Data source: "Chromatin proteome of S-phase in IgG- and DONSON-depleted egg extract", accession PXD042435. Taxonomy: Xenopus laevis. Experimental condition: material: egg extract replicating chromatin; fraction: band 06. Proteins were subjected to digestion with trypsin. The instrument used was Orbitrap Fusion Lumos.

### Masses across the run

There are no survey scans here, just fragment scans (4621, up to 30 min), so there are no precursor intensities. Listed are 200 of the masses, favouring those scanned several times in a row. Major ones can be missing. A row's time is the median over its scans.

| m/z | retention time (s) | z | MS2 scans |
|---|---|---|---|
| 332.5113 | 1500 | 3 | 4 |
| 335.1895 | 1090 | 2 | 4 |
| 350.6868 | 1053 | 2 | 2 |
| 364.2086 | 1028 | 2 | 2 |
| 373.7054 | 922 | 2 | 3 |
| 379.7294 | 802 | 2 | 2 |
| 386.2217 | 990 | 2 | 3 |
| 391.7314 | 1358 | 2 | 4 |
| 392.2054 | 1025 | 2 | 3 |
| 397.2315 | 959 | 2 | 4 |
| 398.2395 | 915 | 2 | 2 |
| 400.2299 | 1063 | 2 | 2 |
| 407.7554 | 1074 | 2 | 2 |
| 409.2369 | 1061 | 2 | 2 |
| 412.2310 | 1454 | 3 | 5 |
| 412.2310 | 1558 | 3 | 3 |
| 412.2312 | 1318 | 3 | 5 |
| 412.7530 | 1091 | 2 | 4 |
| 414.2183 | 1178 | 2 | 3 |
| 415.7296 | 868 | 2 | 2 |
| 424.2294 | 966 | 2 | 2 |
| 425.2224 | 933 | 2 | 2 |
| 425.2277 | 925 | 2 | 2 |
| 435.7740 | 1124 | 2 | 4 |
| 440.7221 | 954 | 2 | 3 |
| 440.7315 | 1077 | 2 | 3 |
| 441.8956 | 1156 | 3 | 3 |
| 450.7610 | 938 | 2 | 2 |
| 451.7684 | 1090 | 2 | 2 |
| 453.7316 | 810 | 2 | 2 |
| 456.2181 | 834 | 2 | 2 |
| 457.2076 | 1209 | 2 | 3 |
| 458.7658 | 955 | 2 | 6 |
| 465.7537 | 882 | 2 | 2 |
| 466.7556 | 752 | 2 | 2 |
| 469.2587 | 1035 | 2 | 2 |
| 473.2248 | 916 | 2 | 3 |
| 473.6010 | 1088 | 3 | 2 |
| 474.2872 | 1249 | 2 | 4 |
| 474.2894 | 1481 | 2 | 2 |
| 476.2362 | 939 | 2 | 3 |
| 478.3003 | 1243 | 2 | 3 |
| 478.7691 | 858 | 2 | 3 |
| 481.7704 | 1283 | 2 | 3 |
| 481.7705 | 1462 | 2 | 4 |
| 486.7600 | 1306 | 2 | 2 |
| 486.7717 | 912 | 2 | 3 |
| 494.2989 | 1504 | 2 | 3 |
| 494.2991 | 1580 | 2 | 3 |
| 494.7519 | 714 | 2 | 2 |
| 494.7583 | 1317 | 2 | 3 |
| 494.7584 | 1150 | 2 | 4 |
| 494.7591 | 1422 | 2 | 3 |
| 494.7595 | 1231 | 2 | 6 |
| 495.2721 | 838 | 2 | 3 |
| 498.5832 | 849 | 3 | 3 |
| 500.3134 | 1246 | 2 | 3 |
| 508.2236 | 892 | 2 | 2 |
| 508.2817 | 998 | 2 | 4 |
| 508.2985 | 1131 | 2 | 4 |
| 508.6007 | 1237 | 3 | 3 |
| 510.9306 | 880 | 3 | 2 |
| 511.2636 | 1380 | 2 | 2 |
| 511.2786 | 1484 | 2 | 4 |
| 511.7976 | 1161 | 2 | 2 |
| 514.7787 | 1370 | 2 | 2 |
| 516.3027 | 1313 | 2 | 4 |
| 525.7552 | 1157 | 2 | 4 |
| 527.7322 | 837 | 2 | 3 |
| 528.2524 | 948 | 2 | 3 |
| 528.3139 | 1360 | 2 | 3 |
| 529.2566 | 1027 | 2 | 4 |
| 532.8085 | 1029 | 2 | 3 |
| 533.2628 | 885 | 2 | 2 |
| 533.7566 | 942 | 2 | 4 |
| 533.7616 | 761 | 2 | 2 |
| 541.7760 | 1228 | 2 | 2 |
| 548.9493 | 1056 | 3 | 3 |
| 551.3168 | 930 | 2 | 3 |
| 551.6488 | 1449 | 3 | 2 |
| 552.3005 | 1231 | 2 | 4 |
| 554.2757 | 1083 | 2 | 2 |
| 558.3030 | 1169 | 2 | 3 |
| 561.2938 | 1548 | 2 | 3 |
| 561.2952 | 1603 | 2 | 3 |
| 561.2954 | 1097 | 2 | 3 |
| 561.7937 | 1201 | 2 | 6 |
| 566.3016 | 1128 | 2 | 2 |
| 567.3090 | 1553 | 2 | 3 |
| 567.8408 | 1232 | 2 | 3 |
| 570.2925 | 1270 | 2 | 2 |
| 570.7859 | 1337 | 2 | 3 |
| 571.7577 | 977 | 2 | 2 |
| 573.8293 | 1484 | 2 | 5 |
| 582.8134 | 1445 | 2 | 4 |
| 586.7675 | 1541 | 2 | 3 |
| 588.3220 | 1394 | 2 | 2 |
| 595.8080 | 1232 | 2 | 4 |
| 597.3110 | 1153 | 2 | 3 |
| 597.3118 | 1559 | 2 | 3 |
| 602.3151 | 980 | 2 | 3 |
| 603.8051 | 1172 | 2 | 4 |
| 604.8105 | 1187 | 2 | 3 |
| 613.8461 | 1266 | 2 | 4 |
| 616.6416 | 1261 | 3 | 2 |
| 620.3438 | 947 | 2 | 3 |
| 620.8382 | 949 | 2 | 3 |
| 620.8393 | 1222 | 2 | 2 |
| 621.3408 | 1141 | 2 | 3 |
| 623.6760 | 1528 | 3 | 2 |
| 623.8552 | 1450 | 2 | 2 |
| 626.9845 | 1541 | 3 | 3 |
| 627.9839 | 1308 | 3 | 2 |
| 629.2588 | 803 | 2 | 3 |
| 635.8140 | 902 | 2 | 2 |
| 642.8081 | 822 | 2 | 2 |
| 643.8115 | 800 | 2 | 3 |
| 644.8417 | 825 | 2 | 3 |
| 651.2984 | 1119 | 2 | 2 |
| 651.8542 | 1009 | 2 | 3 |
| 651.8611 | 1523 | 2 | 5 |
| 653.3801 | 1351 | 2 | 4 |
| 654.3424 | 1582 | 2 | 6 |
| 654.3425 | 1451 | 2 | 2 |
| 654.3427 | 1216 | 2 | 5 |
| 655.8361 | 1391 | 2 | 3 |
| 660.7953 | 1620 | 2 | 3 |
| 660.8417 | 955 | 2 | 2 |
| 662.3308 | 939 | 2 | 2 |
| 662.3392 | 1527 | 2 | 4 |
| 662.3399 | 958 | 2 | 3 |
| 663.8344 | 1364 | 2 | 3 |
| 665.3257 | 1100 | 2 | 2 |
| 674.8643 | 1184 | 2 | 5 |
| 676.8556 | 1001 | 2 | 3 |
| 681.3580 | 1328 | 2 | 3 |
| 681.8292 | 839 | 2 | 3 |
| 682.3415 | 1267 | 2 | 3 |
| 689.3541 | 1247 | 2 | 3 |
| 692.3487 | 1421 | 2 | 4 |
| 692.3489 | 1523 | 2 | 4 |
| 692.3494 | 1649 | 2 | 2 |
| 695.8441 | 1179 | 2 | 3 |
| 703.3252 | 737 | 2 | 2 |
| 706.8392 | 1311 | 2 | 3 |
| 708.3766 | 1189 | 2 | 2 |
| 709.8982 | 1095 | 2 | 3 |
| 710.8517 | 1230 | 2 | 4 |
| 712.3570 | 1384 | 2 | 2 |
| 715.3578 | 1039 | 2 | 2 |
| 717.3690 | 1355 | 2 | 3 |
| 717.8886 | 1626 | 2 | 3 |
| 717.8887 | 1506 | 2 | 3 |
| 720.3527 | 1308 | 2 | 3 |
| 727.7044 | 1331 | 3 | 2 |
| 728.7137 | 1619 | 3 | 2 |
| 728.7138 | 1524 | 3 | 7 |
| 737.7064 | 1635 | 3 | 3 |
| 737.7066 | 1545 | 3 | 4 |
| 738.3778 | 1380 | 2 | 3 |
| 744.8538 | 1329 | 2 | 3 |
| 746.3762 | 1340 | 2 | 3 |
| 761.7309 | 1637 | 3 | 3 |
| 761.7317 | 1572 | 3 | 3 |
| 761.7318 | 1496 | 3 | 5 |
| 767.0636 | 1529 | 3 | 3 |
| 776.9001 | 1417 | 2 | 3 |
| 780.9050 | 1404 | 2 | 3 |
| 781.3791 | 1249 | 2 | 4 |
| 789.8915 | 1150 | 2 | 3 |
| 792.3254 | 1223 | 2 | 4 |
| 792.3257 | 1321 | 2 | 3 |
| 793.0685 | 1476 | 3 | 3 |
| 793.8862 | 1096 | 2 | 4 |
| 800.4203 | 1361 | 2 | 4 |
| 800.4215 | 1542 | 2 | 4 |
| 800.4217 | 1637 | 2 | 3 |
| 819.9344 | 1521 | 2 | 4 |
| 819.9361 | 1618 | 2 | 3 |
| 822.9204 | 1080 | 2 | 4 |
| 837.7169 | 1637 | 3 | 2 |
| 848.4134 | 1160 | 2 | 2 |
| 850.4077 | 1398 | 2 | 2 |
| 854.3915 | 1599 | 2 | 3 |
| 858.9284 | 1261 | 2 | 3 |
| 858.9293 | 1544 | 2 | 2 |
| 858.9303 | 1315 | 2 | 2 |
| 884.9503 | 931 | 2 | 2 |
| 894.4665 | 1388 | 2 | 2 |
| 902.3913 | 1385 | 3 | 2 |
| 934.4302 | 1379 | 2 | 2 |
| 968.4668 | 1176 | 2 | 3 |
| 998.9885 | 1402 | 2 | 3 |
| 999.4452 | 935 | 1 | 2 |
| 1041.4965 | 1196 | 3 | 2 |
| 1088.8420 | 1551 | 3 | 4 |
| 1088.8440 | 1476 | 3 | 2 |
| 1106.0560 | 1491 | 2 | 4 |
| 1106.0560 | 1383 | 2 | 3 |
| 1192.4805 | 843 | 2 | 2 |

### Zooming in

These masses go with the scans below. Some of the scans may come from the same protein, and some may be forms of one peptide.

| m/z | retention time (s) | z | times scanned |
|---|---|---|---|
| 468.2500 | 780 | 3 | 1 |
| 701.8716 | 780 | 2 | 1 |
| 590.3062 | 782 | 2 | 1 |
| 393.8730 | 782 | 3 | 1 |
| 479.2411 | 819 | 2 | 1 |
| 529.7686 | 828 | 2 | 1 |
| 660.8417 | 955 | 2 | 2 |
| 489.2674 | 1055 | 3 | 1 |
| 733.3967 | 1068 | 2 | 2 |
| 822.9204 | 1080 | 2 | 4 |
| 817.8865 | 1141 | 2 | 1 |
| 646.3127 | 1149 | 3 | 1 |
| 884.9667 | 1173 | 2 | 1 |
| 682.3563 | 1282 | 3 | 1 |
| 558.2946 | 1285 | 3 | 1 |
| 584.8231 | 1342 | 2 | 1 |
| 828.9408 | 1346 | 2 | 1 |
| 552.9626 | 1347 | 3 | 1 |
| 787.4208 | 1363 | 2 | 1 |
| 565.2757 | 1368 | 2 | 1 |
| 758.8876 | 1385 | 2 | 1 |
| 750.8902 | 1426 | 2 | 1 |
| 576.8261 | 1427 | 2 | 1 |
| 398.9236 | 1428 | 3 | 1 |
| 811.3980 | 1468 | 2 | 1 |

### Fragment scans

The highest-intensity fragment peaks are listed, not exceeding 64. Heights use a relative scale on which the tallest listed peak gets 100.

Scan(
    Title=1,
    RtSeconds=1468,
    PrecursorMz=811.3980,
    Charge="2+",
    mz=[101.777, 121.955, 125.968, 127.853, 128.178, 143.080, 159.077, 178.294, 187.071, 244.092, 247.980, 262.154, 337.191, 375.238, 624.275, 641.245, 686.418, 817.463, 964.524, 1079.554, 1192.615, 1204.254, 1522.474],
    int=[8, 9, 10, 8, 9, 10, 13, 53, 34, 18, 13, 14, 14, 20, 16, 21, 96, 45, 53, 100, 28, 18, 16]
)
Interpretation: GEENIDFMPTILSR, probability 99%
From: DNA replication licensing factor mcm5-A (mcm5-a, P55862) (or a close relative)
Matched peaks:
1079.55: y9+
686.42: y6+
964.52: y8+
817.46: y7+
187.07: b2+
641.25: b6-NH3+
375.24: y3+
244.09: EN internal
262.15: y2+
159.08: a2+

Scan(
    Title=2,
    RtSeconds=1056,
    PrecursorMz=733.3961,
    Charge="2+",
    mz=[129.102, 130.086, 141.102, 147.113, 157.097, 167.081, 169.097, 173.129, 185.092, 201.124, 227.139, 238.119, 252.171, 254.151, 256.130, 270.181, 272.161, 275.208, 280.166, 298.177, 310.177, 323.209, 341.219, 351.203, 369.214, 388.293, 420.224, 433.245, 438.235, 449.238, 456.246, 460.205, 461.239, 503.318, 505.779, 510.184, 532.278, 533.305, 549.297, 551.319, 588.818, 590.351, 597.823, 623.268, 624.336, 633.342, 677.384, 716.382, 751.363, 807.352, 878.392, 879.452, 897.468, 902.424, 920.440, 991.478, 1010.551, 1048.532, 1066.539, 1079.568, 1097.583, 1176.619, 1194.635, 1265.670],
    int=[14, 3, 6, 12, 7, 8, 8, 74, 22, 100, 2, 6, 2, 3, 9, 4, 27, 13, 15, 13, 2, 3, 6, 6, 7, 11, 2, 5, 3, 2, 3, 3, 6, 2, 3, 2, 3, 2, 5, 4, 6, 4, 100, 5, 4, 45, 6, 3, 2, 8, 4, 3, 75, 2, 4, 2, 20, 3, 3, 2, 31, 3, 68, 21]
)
Interpretation: SIAPSIYGSSDIKK, probability 99%
From: DNA replication licensing factor mcm5-A (mcm5-a, P55862)
Matched peaks:
597.82: y11++
201.12: b2+
897.47: y8+
173.13: a2+
1194.64: y11+
633.34: y12++
1097.58: y10+
272.16: b3+
185.09: PS internal
1265.67: y12+
1010.55: y9+
280.17: PSI-H2O internal
129.10: y1-H2O+
298.18: PSI internal
275.21: y2+
147.11: y1+
388.29: y3+
256.13: APS internal
167.08: PS-H2O internal
169.10: AP internal
157.10: PS-CO internal
369.21: b4+
141.10: AP-CO internal
351.20: b4-H2O+
461.24: PSIY internal
677.38: y6+
238.12: APS-H2O internal
341.22: a4+
588.82: y11-H2O++
549.30: y10++
590.35: y5+
551.32: b6-H2O+
624.34: y12-H2O++
505.78: y9++
1176.62: y11-H2O+
879.45: y8-H2O+
130.09: y1-NH3+
254.15: b3-H2O+
456.25: b5+
438.24: b5-H2O+
503.32: y4+
449.24: y8++
1079.57: y10-H2O+

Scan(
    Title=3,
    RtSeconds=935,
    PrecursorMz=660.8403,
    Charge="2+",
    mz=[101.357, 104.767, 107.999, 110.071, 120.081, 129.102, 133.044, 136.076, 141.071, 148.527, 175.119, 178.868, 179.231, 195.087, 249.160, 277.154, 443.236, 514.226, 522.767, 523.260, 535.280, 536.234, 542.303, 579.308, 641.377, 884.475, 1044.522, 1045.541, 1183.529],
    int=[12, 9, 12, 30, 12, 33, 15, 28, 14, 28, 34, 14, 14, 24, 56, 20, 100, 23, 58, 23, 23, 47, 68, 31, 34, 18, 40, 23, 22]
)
Interpretation: YLC[+57.0215]DKVVPGNR, probability 99%
From: DNA replication licensing factor mcm5-A (mcm5-a, P55862) (or a close relative)
Matched peaks:
443.24: y4+
542.30: y5+
522.77: y9++
249.16: a2+
1044.52: y9+
641.38: y6+
175.12: y1+
579.31: y10++
136.08: Y immonium
277.15: b2+
133.04: C(cam) immonium

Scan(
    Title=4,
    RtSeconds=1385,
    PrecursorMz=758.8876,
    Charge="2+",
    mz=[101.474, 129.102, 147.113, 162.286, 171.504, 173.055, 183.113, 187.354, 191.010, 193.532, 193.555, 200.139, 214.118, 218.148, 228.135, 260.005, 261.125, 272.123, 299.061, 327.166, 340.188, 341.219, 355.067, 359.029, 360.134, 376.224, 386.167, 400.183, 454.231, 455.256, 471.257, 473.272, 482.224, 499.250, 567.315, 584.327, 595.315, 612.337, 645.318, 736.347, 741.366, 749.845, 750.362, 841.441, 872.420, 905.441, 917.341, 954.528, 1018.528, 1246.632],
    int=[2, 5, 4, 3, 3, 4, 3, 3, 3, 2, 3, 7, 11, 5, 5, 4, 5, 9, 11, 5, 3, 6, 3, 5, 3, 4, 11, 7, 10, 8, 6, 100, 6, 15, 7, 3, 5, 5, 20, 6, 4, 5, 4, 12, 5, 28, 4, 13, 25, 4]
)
Interpretation: GDVNLLM[+15.9949]LGDPGTAK, probability 99%
From: DNA replication licensing factor mcm5-A (mcm5-a, P55862) (or a close relative)
Matched peaks:
473.27: y5+
905.44: y9+
1018.53: y10+
645.32: y7+
499.25: b5+
954.53: y10-CH4SO+
841.44: y9-CH4SO+
214.12: VN internal
386.17: b4+
272.12: b3+
455.26: y5-H2O+
200.14: y2-H2O+
482.22: b5-NH3+
341.22: NLL internal
471.26: a5+
595.32: b6-NH3+
228.14: NL internal
612.34: b6+
218.15: y2+
261.13: LM[+15.9949] internal
327.17: PGTA internal
129.10: y1-H2O+
147.11: y1+
173.06: b2+
741.37: b7-H2O+
376.22: y4+
750.36: precursor-NH3++

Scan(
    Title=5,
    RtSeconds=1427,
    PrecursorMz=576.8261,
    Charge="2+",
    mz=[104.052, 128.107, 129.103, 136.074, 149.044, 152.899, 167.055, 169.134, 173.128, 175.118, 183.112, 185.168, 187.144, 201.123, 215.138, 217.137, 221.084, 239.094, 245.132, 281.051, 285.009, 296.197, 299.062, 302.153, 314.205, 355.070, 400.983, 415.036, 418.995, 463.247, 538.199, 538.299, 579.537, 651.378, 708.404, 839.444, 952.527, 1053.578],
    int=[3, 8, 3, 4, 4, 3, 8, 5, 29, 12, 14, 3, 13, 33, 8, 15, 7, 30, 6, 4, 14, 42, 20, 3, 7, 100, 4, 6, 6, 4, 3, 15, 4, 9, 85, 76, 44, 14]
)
Interpretation: VTIMGIYSIR, probability 99%
From: DNA replication licensing factor mcm5-A (mcm5-a, P55862)
Matched peaks:
708.40: y6+
839.44: y7+
952.53: y8+
296.20: b3-H2O+
201.12: b2+
173.13: a2+
217.14: IM-CO internal
538.30: y4+
183.11: b2-H2O+
1053.58: y9+
187.14: TI-CO internal
175.12: y1+
651.38: y5+
215.14: TI internal
314.21: b3+
245.13: IM internal
136.07: Y immonium
302.15: IMG internal
104.05: M immonium

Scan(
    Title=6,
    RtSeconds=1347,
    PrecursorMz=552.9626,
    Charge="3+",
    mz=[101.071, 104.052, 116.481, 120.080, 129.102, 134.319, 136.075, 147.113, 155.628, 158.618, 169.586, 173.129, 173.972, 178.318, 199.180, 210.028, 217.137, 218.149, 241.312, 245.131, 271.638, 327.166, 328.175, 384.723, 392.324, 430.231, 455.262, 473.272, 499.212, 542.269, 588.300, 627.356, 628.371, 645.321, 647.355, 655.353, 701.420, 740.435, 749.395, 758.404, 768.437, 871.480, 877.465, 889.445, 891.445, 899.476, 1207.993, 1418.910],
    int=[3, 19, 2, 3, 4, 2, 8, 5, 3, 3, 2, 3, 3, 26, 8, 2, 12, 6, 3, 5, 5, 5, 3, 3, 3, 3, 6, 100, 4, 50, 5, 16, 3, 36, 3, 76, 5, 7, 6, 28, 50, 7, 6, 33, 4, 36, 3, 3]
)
Relative to scan 4, this peptide measures about 140.11 Da heavier. The peaks in common include scan 4's y1+, y2+, y5+ and y7+.
Interpretation: RGDVNLLMLGDPGTAK, probability 99%
From: DNA replication licensing factor mcm5-A (mcm5-a, P55862) (or a close relative)
Matched peaks:
473.27: y5+
655.35: b6+
768.44: b7+
542.27: b5+
899.48: b8+
645.32: y7+
889.45: y9+
758.40: y8+
104.05: M immonium
627.36: a6+
217.14: LM-CO internal
871.48: a8+
218.15: y2+
455.26: y5-H2O+
327.17: PGTA internal
271.64: b5++
147.11: y1+
245.13: LM internal
588.30: y6+
129.10: y1-H2O+
384.72: b7++

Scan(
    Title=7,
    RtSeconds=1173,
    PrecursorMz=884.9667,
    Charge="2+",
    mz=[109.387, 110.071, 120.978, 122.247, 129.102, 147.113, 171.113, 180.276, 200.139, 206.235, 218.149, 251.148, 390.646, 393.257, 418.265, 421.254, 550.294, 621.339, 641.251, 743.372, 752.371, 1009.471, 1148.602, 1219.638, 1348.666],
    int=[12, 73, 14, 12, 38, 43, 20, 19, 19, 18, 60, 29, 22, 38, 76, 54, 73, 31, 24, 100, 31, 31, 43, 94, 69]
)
Interpretation: VAIHEAMEQQTISIAK, probability 99%
From: DNA replication licensing factor mcm5-A (mcm5-a, P55862) (or a close relative)
Matched peaks:
743.37: y13++
1219.64: y11+
418.27: y4+
110.07: H immonium
550.29: b5+
1348.67: y12+
218.15: y2+
421.25: b4+
1148.60: y10+
147.11: y1+
393.26: a4+
129.10: y1-H2O+
621.34: b6+
752.37: b7+
1009.47: b9+
251.15: IH internal
171.11: b2+
200.14: y2-H2O+

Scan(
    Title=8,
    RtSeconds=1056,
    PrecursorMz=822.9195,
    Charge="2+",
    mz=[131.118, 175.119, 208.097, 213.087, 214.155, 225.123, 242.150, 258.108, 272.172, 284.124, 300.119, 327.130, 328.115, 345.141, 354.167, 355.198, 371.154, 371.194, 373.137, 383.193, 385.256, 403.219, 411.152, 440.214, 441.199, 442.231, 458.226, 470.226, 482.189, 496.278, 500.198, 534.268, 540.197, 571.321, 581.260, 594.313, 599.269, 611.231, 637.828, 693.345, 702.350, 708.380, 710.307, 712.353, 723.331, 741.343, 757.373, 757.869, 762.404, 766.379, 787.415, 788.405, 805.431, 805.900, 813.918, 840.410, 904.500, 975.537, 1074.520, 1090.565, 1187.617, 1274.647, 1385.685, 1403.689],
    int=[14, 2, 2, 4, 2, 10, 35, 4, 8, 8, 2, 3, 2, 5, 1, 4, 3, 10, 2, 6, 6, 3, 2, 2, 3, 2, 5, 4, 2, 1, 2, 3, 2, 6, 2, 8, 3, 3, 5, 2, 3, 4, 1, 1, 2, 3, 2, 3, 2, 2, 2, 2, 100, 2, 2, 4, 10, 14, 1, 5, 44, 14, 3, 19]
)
Interpretation: LQESPDAVPHGELPR, probability 99%
From: DNA replication licensing factor mcm5-A (mcm5-a, P55862) (or a close relative)
Matched peaks:
805.43: y7+
1187.62: y11+
242.15: b2+
1403.69: y13+
975.54: y9+
1274.65: y12+
225.12: b2-NH3+
904.50: y8+
371.19: b3+
284.12: PDA internal
594.31: y11++
272.17: y2+
571.32: y5+
383.19: PDAV internal
385.26: y3+
637.83: y12++
458.23: b4+
1090.57: y10+
345.14: QES internal
258.11: QE internal
840.41: b8+
708.38: y6+
213.09: PD internal
403.22: y7++
702.35: y13++
741.34: b7+
757.87: y14-NH3++
441.20: b4-NH3+
1385.69: y13-H2O+
534.27: PHGEL internal
327.13: QES-H2O internal
371.15: SPDA internal
693.35: y13-H2O++
214.16: a2+
440.21: b4-H2O+
723.33: b7-H2O+
757.37: y14-H2O++
175.12: y1+
813.92: precursor-H2O++
766.38: y14++
788.41: y7-NH3+
787.42: y7-H2O+
300.12: SPD internal
1074.52: b10+
354.17: b3-NH3+

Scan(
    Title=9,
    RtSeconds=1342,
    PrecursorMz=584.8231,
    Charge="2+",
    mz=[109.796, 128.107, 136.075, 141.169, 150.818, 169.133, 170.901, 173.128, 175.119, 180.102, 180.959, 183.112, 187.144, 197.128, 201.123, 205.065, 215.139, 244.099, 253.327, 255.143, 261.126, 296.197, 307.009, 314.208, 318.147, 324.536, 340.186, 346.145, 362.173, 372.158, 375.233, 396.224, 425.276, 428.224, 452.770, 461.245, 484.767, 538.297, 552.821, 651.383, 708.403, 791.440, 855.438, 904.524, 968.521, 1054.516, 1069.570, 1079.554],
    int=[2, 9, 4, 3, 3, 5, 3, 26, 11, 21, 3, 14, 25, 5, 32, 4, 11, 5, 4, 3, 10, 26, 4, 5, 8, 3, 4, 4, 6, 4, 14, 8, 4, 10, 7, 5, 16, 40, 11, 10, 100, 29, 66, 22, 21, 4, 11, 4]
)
Against scan 5, this peptide measures about 15.99 Da heavier. Recurring here: that scan's b2+, b3+, y1+, y4+, y5+ and y6+. Shifted by that mass: that scan's y7+ to 855.44, y8+ to 968.52, y9+ to 1069.57.
Interpretation: VTIM[+15.9949]GIYSIR, probability 99%
From: DNA replication licensing factor mcm5-A (mcm5-a, P55862)
Matched peaks:
708.40: y6+
855.44: y7+
538.30: y4+
201.12: b2+
791.44: y7-CH4SO+
173.13: a2+
296.20: b3-H2O+
187.14: TI-CO internal
904.52: y8-CH4SO+
968.52: y8+
484.77: y8++
183.11: b2-H2O+
375.23: y3+
215.14: TI internal
552.82: precursor-CH4SO++
1069.57: y9+
175.12: y1+
651.38: y5+
261.13: IM[+15.9949] internal
428.22: y7++
396.22: y7-CH4SO++
318.15: IM[+15.9949]G internal
362.17: TIM[+15.9949] internal
314.21: b3+
197.13: TI-H2O internal
461.25: b4+
205.07: M[+15.9949]G internal
136.08: Y immonium

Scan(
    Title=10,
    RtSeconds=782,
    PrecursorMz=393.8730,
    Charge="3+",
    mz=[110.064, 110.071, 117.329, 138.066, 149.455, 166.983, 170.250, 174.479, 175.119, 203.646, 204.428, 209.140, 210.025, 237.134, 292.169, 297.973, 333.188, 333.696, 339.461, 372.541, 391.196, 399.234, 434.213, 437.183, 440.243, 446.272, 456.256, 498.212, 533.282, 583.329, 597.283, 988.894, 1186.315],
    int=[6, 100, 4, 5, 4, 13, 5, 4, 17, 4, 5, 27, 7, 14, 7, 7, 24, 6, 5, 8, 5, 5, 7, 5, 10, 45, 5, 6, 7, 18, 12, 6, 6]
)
Interpretation: HVM[+15.9949]NVHLSAR, probability 99%
From: DNA replication licensing factor mcm5-A (mcm5-a, P55862) (or a close relative)
Matched peaks:
110.07: H immonium
446.27: y4+
209.14: a2+
333.19: y3+
583.33: y5+
175.12: y1+
237.13: b2+
597.28: b5+
372.54: precursor-CH4SO+++
533.28: b5-CH4SO+
434.21: b4-CH4SO+
292.17: y5++
498.21: b4+
110.06: b2-H2O++

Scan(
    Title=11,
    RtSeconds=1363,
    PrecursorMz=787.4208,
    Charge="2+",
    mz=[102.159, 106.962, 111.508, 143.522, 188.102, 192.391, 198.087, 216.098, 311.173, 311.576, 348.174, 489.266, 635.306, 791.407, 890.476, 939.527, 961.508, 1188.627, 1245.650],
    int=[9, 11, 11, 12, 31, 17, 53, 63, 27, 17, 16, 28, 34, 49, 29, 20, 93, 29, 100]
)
Interpretation: NTIGNIAVRPGLEGY, probability 99%
From: DNA replication licensing factor mcm5-A (mcm5-a, P55862) (or a close relative)
Matched peaks:
1245.65: y12+
961.51: y9+
216.10: b2+
198.09: b2-H2O+
791.41: y7+
635.31: y6+
188.10: a2+
890.48: y8+
1188.63: y11+
311.17: b3-H2O+
939.53: b9+

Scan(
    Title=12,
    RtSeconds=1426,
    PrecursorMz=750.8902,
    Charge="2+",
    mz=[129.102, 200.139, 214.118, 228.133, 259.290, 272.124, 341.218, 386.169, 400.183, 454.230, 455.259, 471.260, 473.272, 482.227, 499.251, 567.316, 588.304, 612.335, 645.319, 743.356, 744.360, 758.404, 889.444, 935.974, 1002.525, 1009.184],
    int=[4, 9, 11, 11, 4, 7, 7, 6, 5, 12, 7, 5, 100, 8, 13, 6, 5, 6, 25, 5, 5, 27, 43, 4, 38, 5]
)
Relative to scan 4, this peptide measures about 15.99 Da lighter. Recurring here: that scan's b3+, b4+, b5+, b6+, y5+ and y7+. Shifted by that mass: scan 4's y9+ to 889.44, y10+ to 1002.53.
Interpretation: GDVNLLMLGDPGTAK, probability 99%
From: DNA replication licensing factor mcm5-A (mcm5-a, P55862) (or a close relative)
Matched peaks:
473.27: y5+
889.44: y9+
1002.53: y10+
758.40: y8+
645.32: y7+
499.25: b5+
228.13: NL internal
214.12: VN internal
200.14: y2-H2O+
482.23: b5-NH3+
341.22: NLL internal
455.26: y5-H2O+
272.12: b3+
386.17: b4+
612.34: b6+
588.30: y6+
129.10: y1-H2O+

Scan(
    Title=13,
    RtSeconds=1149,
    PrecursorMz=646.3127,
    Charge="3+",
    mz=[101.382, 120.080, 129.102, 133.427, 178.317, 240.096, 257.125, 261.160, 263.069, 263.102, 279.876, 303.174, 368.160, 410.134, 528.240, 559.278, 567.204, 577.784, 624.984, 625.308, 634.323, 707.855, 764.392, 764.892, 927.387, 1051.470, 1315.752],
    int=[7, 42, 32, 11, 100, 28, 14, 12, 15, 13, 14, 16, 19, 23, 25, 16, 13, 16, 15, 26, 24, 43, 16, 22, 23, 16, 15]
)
Interpretation: FDM[+15.9949]IFIVKDEHNEQR, probability 99%
From: DNA replication licensing factor mcm5-A (mcm5-a, P55862) (or a close relative)
Matched peaks:
707.86: y11++
120.08: F immonium
625.31: y10-H2O++
528.24: y8++
634.32: y10++
410.13: b3+
927.39: y7+
764.89: y12++ 13C
303.17: y2+
764.39: y12++
577.78: y9++
263.07: DM[+15.9949] internal
263.10: b2+
261.16: IF internal

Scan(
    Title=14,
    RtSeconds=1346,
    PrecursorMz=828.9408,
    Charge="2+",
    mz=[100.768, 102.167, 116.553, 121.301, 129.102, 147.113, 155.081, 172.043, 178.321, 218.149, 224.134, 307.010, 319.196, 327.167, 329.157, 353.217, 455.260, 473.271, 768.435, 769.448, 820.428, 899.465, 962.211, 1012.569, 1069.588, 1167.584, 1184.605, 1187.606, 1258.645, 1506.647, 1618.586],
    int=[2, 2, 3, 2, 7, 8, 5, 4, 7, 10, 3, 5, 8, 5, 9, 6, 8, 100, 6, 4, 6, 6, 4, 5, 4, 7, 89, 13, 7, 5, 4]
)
The same neutral mass as scan 6, in a different charge state and at about the same time. Recurring here: that scan's b7+, b8+, y1+, y2+ and y5+.
Interpretation: RGDVNLLMLGDPGTAK, probability 99%
From: DNA replication licensing factor mcm5-A (mcm5-a, P55862) (or a close relative)
Matched peaks:
473.27: y5+
1184.61: b11+
218.15: y2+
329.16: b3+
455.26: y5-H2O+
147.11: y1+
319.20: y3+
129.10: y1-H2O+
1167.58: b11-NH3+
899.47: b8+
820.43: precursor-NH3++
768.44: b7+
1012.57: b9+
327.17: PGTA internal
155.08: PG internal
1069.59: b10+

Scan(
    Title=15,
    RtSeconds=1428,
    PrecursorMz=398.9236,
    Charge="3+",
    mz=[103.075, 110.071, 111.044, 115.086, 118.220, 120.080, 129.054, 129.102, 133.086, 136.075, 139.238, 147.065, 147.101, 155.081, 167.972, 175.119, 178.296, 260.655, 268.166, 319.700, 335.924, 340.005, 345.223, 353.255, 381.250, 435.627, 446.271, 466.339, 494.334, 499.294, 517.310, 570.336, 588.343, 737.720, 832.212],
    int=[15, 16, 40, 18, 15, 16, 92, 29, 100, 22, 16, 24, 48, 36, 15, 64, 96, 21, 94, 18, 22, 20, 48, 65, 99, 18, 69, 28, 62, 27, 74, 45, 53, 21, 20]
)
Interpretation: IPGIIIAATAVR, probability 99%
From: DNA replication licensing factor mcm5-A (mcm5-a, P55862) (or a close relative)
Matched peaks:
381.25: b4+
268.17: b3+
517.31: y5+
446.27: y4+
353.26: a4+
175.12: y1+
494.33: b5+
588.34: y6+
345.22: y3+
570.34: y6-H2O+
155.08: PG internal
466.34: a5+
499.29: y5-H2O+

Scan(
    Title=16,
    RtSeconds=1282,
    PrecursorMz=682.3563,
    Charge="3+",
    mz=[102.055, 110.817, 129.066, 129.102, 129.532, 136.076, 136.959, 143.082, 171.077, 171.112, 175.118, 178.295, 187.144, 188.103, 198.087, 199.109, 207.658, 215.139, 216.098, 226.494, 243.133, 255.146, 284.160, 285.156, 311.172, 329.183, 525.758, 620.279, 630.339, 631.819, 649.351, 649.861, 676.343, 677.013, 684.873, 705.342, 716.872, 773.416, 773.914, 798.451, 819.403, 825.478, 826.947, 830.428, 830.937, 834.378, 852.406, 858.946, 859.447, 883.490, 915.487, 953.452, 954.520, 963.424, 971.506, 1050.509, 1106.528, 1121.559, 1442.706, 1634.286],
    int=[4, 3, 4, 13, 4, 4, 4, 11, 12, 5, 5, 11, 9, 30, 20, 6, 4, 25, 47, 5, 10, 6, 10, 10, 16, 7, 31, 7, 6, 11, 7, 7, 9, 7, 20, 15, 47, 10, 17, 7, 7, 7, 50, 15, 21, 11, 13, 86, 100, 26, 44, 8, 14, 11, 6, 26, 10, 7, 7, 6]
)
Interpretation: NTIGNIAVRPGLEGYAM[+15.9949]PR, probability 90%
From: DNA replication licensing factor mcm5-A (mcm5-a, P55862) (or a close relative)
Matched peaks:
859.45: y16++ 13C
858.95: y16++
826.95: y16-CH4SO++
216.10: b2+
716.87: y13++
915.49: y17++
188.10: a2+
883.49: y17-CH4SO++
830.94: y15++ 13C
684.87: y13-CH4SO++
198.09: b2-H2O+
773.91: y14++ 13C
311.17: b3-H2O+
830.43: y15++
631.82: y11++
1106.53: y10+
773.42: y14++
285.16: IGN internal
329.18: b3+
255.15: y2-NH3+
175.12: y1+
136.08: Y immonium
102.06: E immonium

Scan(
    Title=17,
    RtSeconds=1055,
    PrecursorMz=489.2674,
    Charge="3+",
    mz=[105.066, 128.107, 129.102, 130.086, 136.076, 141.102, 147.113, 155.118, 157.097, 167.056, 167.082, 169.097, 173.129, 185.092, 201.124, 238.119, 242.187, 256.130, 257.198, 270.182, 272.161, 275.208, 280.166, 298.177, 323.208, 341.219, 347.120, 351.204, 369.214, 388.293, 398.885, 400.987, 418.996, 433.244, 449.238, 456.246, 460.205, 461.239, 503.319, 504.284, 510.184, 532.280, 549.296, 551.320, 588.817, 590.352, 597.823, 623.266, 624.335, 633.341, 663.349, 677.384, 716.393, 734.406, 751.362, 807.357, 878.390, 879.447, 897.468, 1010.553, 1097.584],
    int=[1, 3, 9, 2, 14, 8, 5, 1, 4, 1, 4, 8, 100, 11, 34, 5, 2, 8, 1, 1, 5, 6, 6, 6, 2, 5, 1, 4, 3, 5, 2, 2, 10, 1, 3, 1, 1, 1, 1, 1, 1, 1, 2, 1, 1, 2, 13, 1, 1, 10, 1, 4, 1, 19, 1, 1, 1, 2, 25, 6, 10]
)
Same neutral mass as scan 2, at another charge and at about the same time. The peaks in common include scan 2's y6+, y8+, y8++, y9+, y10+, y10++, y11++ and y12++.
Interpretation: SIAPSIYGSSDIKK, probability 99%
From: DNA replication licensing factor mcm5-A (mcm5-a, P55862)
Matched peaks:
173.13: a2+
201.12: b2+
897.47: y8+
734.41: y7+
136.08: Y immonium
597.82: y11++
185.09: PS internal
1097.58: y10+
633.34: y12++
129.10: y1-H2O+
169.10: AP internal
141.10: AP-CO internal
256.13: APS internal
275.21: y2+
280.17: PSI-H2O internal
298.18: PSI internal
1010.55: y9+
147.11: y1+
238.12: APS-H2O internal
272.16: b3+
341.22: a4+
388.29: y3+
167.08: PS-H2O internal
157.10: PS-CO internal
351.20: b4-H2O+
677.38: y6+
369.21: b4+
449.24: y8++
130.09: y1-NH3+
398.89: y11+++
549.30: y10++
590.35: y5+
242.19: IK internal
588.82: y11-H2O++
461.24: PSIY internal
503.32: y4+
347.12: GSSD internal
257.20: y2-H2O+
624.34: y12-H2O++
551.32: b6-H2O+
716.39: y7-H2O+
456.25: b5+

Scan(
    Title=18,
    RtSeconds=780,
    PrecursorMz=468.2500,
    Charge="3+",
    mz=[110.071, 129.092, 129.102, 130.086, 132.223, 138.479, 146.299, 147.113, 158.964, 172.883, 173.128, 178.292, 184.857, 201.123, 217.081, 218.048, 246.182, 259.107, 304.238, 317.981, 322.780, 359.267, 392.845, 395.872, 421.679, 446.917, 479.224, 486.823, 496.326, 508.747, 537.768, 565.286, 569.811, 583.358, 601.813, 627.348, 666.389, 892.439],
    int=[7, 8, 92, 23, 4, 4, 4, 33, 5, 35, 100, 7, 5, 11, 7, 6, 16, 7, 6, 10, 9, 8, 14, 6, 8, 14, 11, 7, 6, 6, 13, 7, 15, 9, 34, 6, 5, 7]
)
Interpretation: SLKSEQM[+15.9949]SHLVK, probability 99%
From: DNA replication licensing factor mcm5-A (mcm5-a, P55862)
Matched peaks:
173.13: a2+
129.10: y1-H2O+
601.81: y10++
147.11: y1+
130.09: y1-NH3+
246.18: y2+
446.92: precursor-CH4SO+++
537.77: y9++
201.12: b2+
583.36: y5+
359.27: y3+
217.08: SE internal
110.07: H immonium
496.33: y4+

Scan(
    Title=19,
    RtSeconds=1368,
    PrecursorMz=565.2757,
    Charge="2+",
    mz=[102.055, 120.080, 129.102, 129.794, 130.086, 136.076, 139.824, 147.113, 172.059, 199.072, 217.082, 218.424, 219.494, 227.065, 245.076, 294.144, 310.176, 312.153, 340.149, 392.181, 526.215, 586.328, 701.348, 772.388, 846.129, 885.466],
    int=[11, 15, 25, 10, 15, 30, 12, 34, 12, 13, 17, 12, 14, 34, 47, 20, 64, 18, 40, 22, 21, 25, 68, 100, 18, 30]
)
Interpretation: EDLADYLYK, probability 99%
From: DNA replication licensing factor mcm5-A (mcm5-a, P55862) (or a close relative)
Matched peaks:
772.39: y6+
701.35: y5+
310.18: y2+
245.08: b2+
340.15: b3-H2O+
227.07: b2-H2O+
147.11: y1+
885.47: y7+
136.08: Y immonium
129.10: y1-H2O+
586.33: y4+
392.18: DYL internal
526.22: b5-H2O+
217.08: a2+
130.09: y1-NH3+
102.06: a1+

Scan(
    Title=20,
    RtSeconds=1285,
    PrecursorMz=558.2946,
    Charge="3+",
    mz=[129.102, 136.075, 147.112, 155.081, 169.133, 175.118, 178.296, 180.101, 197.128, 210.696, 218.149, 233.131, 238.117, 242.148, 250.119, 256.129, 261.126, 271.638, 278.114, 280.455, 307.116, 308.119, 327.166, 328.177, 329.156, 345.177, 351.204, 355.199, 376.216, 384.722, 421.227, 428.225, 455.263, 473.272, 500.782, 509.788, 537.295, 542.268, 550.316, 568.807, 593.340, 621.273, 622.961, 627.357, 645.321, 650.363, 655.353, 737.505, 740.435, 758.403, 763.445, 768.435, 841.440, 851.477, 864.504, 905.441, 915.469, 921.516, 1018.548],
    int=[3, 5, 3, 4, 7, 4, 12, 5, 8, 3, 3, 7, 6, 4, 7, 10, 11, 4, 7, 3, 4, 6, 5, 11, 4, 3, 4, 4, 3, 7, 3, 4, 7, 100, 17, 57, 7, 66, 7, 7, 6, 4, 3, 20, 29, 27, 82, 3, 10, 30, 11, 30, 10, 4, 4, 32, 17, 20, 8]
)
Compared with scan 14, the neutral mass is about 15.99 Da heavier. Shared peaks include that scan's b3+, b7+, y1+, y2+ and y5+. Moved by the same mass: scan 14's b8+ to 915.47.
Interpretation: RGDVNLLM[+15.9949]LGDPGTAK, probability 99%
From: DNA replication licensing factor mcm5-A (mcm5-a, P55862) (or a close relative)
Matched peaks:
473.27: y5+
655.35: b6+
542.27: b5+
905.44: y9+
758.40: y8+
768.44: b7+
645.32: y7+
627.36: a6+
915.47: b8+
328.18: b6++
261.13: LM[+15.9949] internal
256.13: PGT internal
841.44: y9-CH4SO+
384.72: b7++
233.13: LM[+15.9949]-CO internal
455.26: y5-H2O+
238.12: PGT-H2O internal
180.10: y4-NH3++
327.17: PGTA internal
155.08: PG internal
329.16: b3+
428.23: b4+
851.48: b8-CH4SO+
271.64: b5++
129.10: y1-H2O+
218.15: y2+
376.22: y4+
147.11: y1+

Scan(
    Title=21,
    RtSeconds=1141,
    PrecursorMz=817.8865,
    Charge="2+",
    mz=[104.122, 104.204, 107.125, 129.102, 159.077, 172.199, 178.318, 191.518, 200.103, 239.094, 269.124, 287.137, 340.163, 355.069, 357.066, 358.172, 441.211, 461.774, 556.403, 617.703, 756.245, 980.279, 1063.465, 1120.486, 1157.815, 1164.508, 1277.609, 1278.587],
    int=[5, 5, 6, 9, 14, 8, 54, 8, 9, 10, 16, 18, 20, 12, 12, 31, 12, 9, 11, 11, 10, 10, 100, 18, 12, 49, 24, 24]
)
Interpretation: SAAGAITPQEEEEFR, probability 90%
From: DNA replication licensing factor mcm5-A (mcm5-a, P55862)
Matched peaks:
1063.47: y8+
1164.51: y9+
358.17: b5+
1277.61: y10+
340.16: b5-H2O+
287.14: b4+
269.12: b4-H2O+
159.08: b2+
200.10: AAG internal

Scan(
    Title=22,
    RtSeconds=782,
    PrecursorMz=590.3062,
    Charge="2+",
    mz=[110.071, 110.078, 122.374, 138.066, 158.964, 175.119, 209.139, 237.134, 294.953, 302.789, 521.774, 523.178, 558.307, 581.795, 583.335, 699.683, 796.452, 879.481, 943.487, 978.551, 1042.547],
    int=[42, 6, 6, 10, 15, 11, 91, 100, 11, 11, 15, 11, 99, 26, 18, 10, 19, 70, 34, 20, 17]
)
The same neutral mass as scan 10, at another charge and at about the same time. The peaks in common include scan 10's b2+, y1+ and y5+.
Interpretation: HVM[+15.9949]NVHLSAR, probability 99%
From: DNA replication licensing factor mcm5-A (mcm5-a, P55862) (or a close relative)
Matched peaks:
237.13: b2+
558.31: precursor-CH4SO++
209.14: a2+
879.48: y8-CH4SO+
110.07: H immonium
943.49: y8+
581.80: precursor-NH3++
978.55: y9-CH4SO+
796.45: y7+
583.34: y5+
1042.55: y9+
521.77: y9++
175.12: y1+

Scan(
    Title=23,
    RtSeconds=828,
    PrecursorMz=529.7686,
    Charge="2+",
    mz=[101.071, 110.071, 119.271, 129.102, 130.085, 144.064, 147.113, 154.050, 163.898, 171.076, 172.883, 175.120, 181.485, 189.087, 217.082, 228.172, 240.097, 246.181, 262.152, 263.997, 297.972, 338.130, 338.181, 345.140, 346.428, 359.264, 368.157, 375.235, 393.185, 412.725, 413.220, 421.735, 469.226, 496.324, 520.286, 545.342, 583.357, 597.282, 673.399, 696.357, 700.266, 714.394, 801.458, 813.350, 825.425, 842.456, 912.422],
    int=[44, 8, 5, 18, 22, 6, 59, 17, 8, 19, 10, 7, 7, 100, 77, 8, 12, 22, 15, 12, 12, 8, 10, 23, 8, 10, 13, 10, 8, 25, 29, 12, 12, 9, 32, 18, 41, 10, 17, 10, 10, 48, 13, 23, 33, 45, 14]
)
Relative to scan 18, the neutral mass is about 344.21 Da lighter. Shared peaks include that scan's y1+, y2+, y3+, y4+ and y5+.
Interpretation: SEQMSHLVK, probability 99%
From: DNA replication licensing factor mcm5-A (mcm5-a, P55862) (or a close relative)
Matched peaks:
189.09: a2+
217.08: b2+
147.11: y1+
714.39: y6+
842.46: y7+
101.07: Q immonium
583.36: y5+
825.43: y7-NH3+
413.22: y7-NH3++
412.73: y7-H2O++
345.14: b3+
813.35: b7+
130.09: y1-NH3+
246.18: y2+
129.10: y1-H2O+
912.42: b8+
421.74: y7++
338.18: SHL internal
359.26: y3+
700.27: b6+
496.32: y4+
110.07: H immonium
228.17: y2-H2O+

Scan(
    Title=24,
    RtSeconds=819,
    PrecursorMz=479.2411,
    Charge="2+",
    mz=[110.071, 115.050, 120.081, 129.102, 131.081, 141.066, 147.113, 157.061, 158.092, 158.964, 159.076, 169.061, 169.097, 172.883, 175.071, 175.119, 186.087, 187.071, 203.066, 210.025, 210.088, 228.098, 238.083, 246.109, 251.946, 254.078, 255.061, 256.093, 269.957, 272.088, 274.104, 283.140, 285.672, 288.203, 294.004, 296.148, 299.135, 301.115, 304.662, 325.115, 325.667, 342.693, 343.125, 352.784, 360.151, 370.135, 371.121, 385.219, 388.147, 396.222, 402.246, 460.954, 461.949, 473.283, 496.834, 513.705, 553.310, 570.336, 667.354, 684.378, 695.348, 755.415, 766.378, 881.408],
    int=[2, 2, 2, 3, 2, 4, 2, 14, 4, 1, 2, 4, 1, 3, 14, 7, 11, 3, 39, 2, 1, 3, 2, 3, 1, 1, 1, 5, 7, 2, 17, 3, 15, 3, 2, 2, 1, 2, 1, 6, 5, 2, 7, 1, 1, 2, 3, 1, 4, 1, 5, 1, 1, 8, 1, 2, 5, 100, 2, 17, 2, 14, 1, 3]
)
Interpretation: SDANPANIR, probability 99%
From: DNA replication licensing factor mcm5-A (mcm5-a, P55862) (or a close relative)
Matched peaks:
570.34: y5+
203.07: b2+
684.38: y6+
274.10: b3+
285.67: y5++
755.42: y7+
175.07: a2+
186.09: AN internal
473.28: y4+
175.12: y1+
553.31: y5-NH3+
256.09: b3-H2O+
402.25: y3+
388.15: b4+
158.09: y1-NH3+
246.11: a3+
187.07: DA internal
288.20: y2+
283.14: ANP internal
371.12: b4-NH3+
370.14: b4-H2O+
159.08: DA-CO internal
301.12: DAN internal
342.69: y6++
667.35: y6-NH3+
360.15: a4+
385.22: y3-NH3+
169.10: PA internal
396.22: PANI internal

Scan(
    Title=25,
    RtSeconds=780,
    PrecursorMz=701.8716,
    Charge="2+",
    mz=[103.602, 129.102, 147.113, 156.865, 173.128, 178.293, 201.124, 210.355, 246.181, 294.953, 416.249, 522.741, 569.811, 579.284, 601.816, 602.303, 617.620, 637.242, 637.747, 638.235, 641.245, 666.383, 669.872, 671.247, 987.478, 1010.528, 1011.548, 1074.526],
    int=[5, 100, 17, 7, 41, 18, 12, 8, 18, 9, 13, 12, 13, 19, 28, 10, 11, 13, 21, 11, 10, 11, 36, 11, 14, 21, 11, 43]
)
Same neutral mass as scan 18, in a different charge state and at about the same time. Shared peaks include that scan's b2+, y1+, y2+ and y10++.
Interpretation: SLKSEQM[+15.9949]SHLVK, probability 99%
From: DNA replication licensing factor mcm5-A (mcm5-a, P55862)
Matched peaks:
129.10: y1-H2O+
1074.53: y9+
173.13: a2+
669.87: precursor-CH4SO++
601.82: y10++
1010.53: y9-CH4SO+
579.28: b10++
246.18: y2+
147.11: y1+
987.48: y8+
416.25: b4+
569.81: y10-CH4SO++
522.74: b9++
201.12: b2+

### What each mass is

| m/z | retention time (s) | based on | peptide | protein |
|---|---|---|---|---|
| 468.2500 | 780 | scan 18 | SLKSEQM[+15.9949]SHLVK | mcm5-a |
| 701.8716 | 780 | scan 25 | SLKSEQM[+15.9949]SHLVK | mcm5-a |
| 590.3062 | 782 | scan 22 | HVM[+15.9949]NVHLSAR | mcm5-a (or a close relative) |
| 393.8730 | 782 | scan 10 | HVM[+15.9949]NVHLSAR | mcm5-a (or a close relative) |
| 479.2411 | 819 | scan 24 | SDANPANIR | mcm5-a (or a close relative) |
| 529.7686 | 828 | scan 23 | SEQMSHLVK | mcm5-a (or a close relative) |
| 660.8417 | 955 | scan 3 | YLC[+57.0215]DKVVPGNR | mcm5-a (or a close relative) |
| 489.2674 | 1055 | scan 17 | SIAPSIYGSSDIKK | mcm5-a |
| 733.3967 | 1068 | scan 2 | SIAPSIYGSSDIKK | mcm5-a |
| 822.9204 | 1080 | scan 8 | LQESPDAVPHGELPR | mcm5-a (or a close relative) |
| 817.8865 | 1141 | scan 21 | SAAGAITPQEEEEFR | mcm5-a |
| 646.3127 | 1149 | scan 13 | FDM[+15.9949]IFIVKDEHNEQR | mcm5-a (or a close relative) |
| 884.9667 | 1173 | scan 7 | VAIHEAMEQQTISIAK | mcm5-a (or a close relative) |
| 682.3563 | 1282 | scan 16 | NTIGNIAVRPGLEGYAM[+15.9949]PR | mcm5-a (or a close relative) |
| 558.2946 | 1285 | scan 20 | RGDVNLLM[+15.9949]LGDPGTAK | mcm5-a (or a close relative) |
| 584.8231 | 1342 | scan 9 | VTIM[+15.9949]GIYSIR | mcm5-a |
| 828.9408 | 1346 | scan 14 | RGDVNLLMLGDPGTAK | mcm5-a (or a close relative) |
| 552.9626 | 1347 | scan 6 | RGDVNLLMLGDPGTAK | mcm5-a (or a close relative) |
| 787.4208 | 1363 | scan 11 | NTIGNIAVRPGLEGY | mcm5-a (or a close relative) |
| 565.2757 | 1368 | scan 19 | EDLADYLYK | mcm5-a (or a close relative) |
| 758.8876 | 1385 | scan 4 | GDVNLLM[+15.9949]LGDPGTAK | mcm5-a (or a close relative) |
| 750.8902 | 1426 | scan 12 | GDVNLLMLGDPGTAK | mcm5-a (or a close relative) |
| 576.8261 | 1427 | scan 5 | VTIMGIYSIR | mcm5-a |
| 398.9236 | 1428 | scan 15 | IPGIIIAATAVR | mcm5-a (or a close relative) |
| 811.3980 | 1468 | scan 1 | GEENIDFMPTILSR | mcm5-a (or a close relative) |

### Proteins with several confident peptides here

- Scans 1, 2, 3, 4, 5, 6, 7, 8, 9, 10, 11, 12, 13, 14, 15, 16, 17, 18, 19, 20, 21, 22, 23, 24 and 25: 18 peptides of DNA replication licensing factor mcm5-A (mcm5-a, P55862). These scans cover residues 83-91, 131-163, 178-196, 230-244, 253-273, 310-324, 339-352, 373-388, 457-472, 501-529 and 536-545 of its 735 residues. 14 of the peptides could also come from a close relative.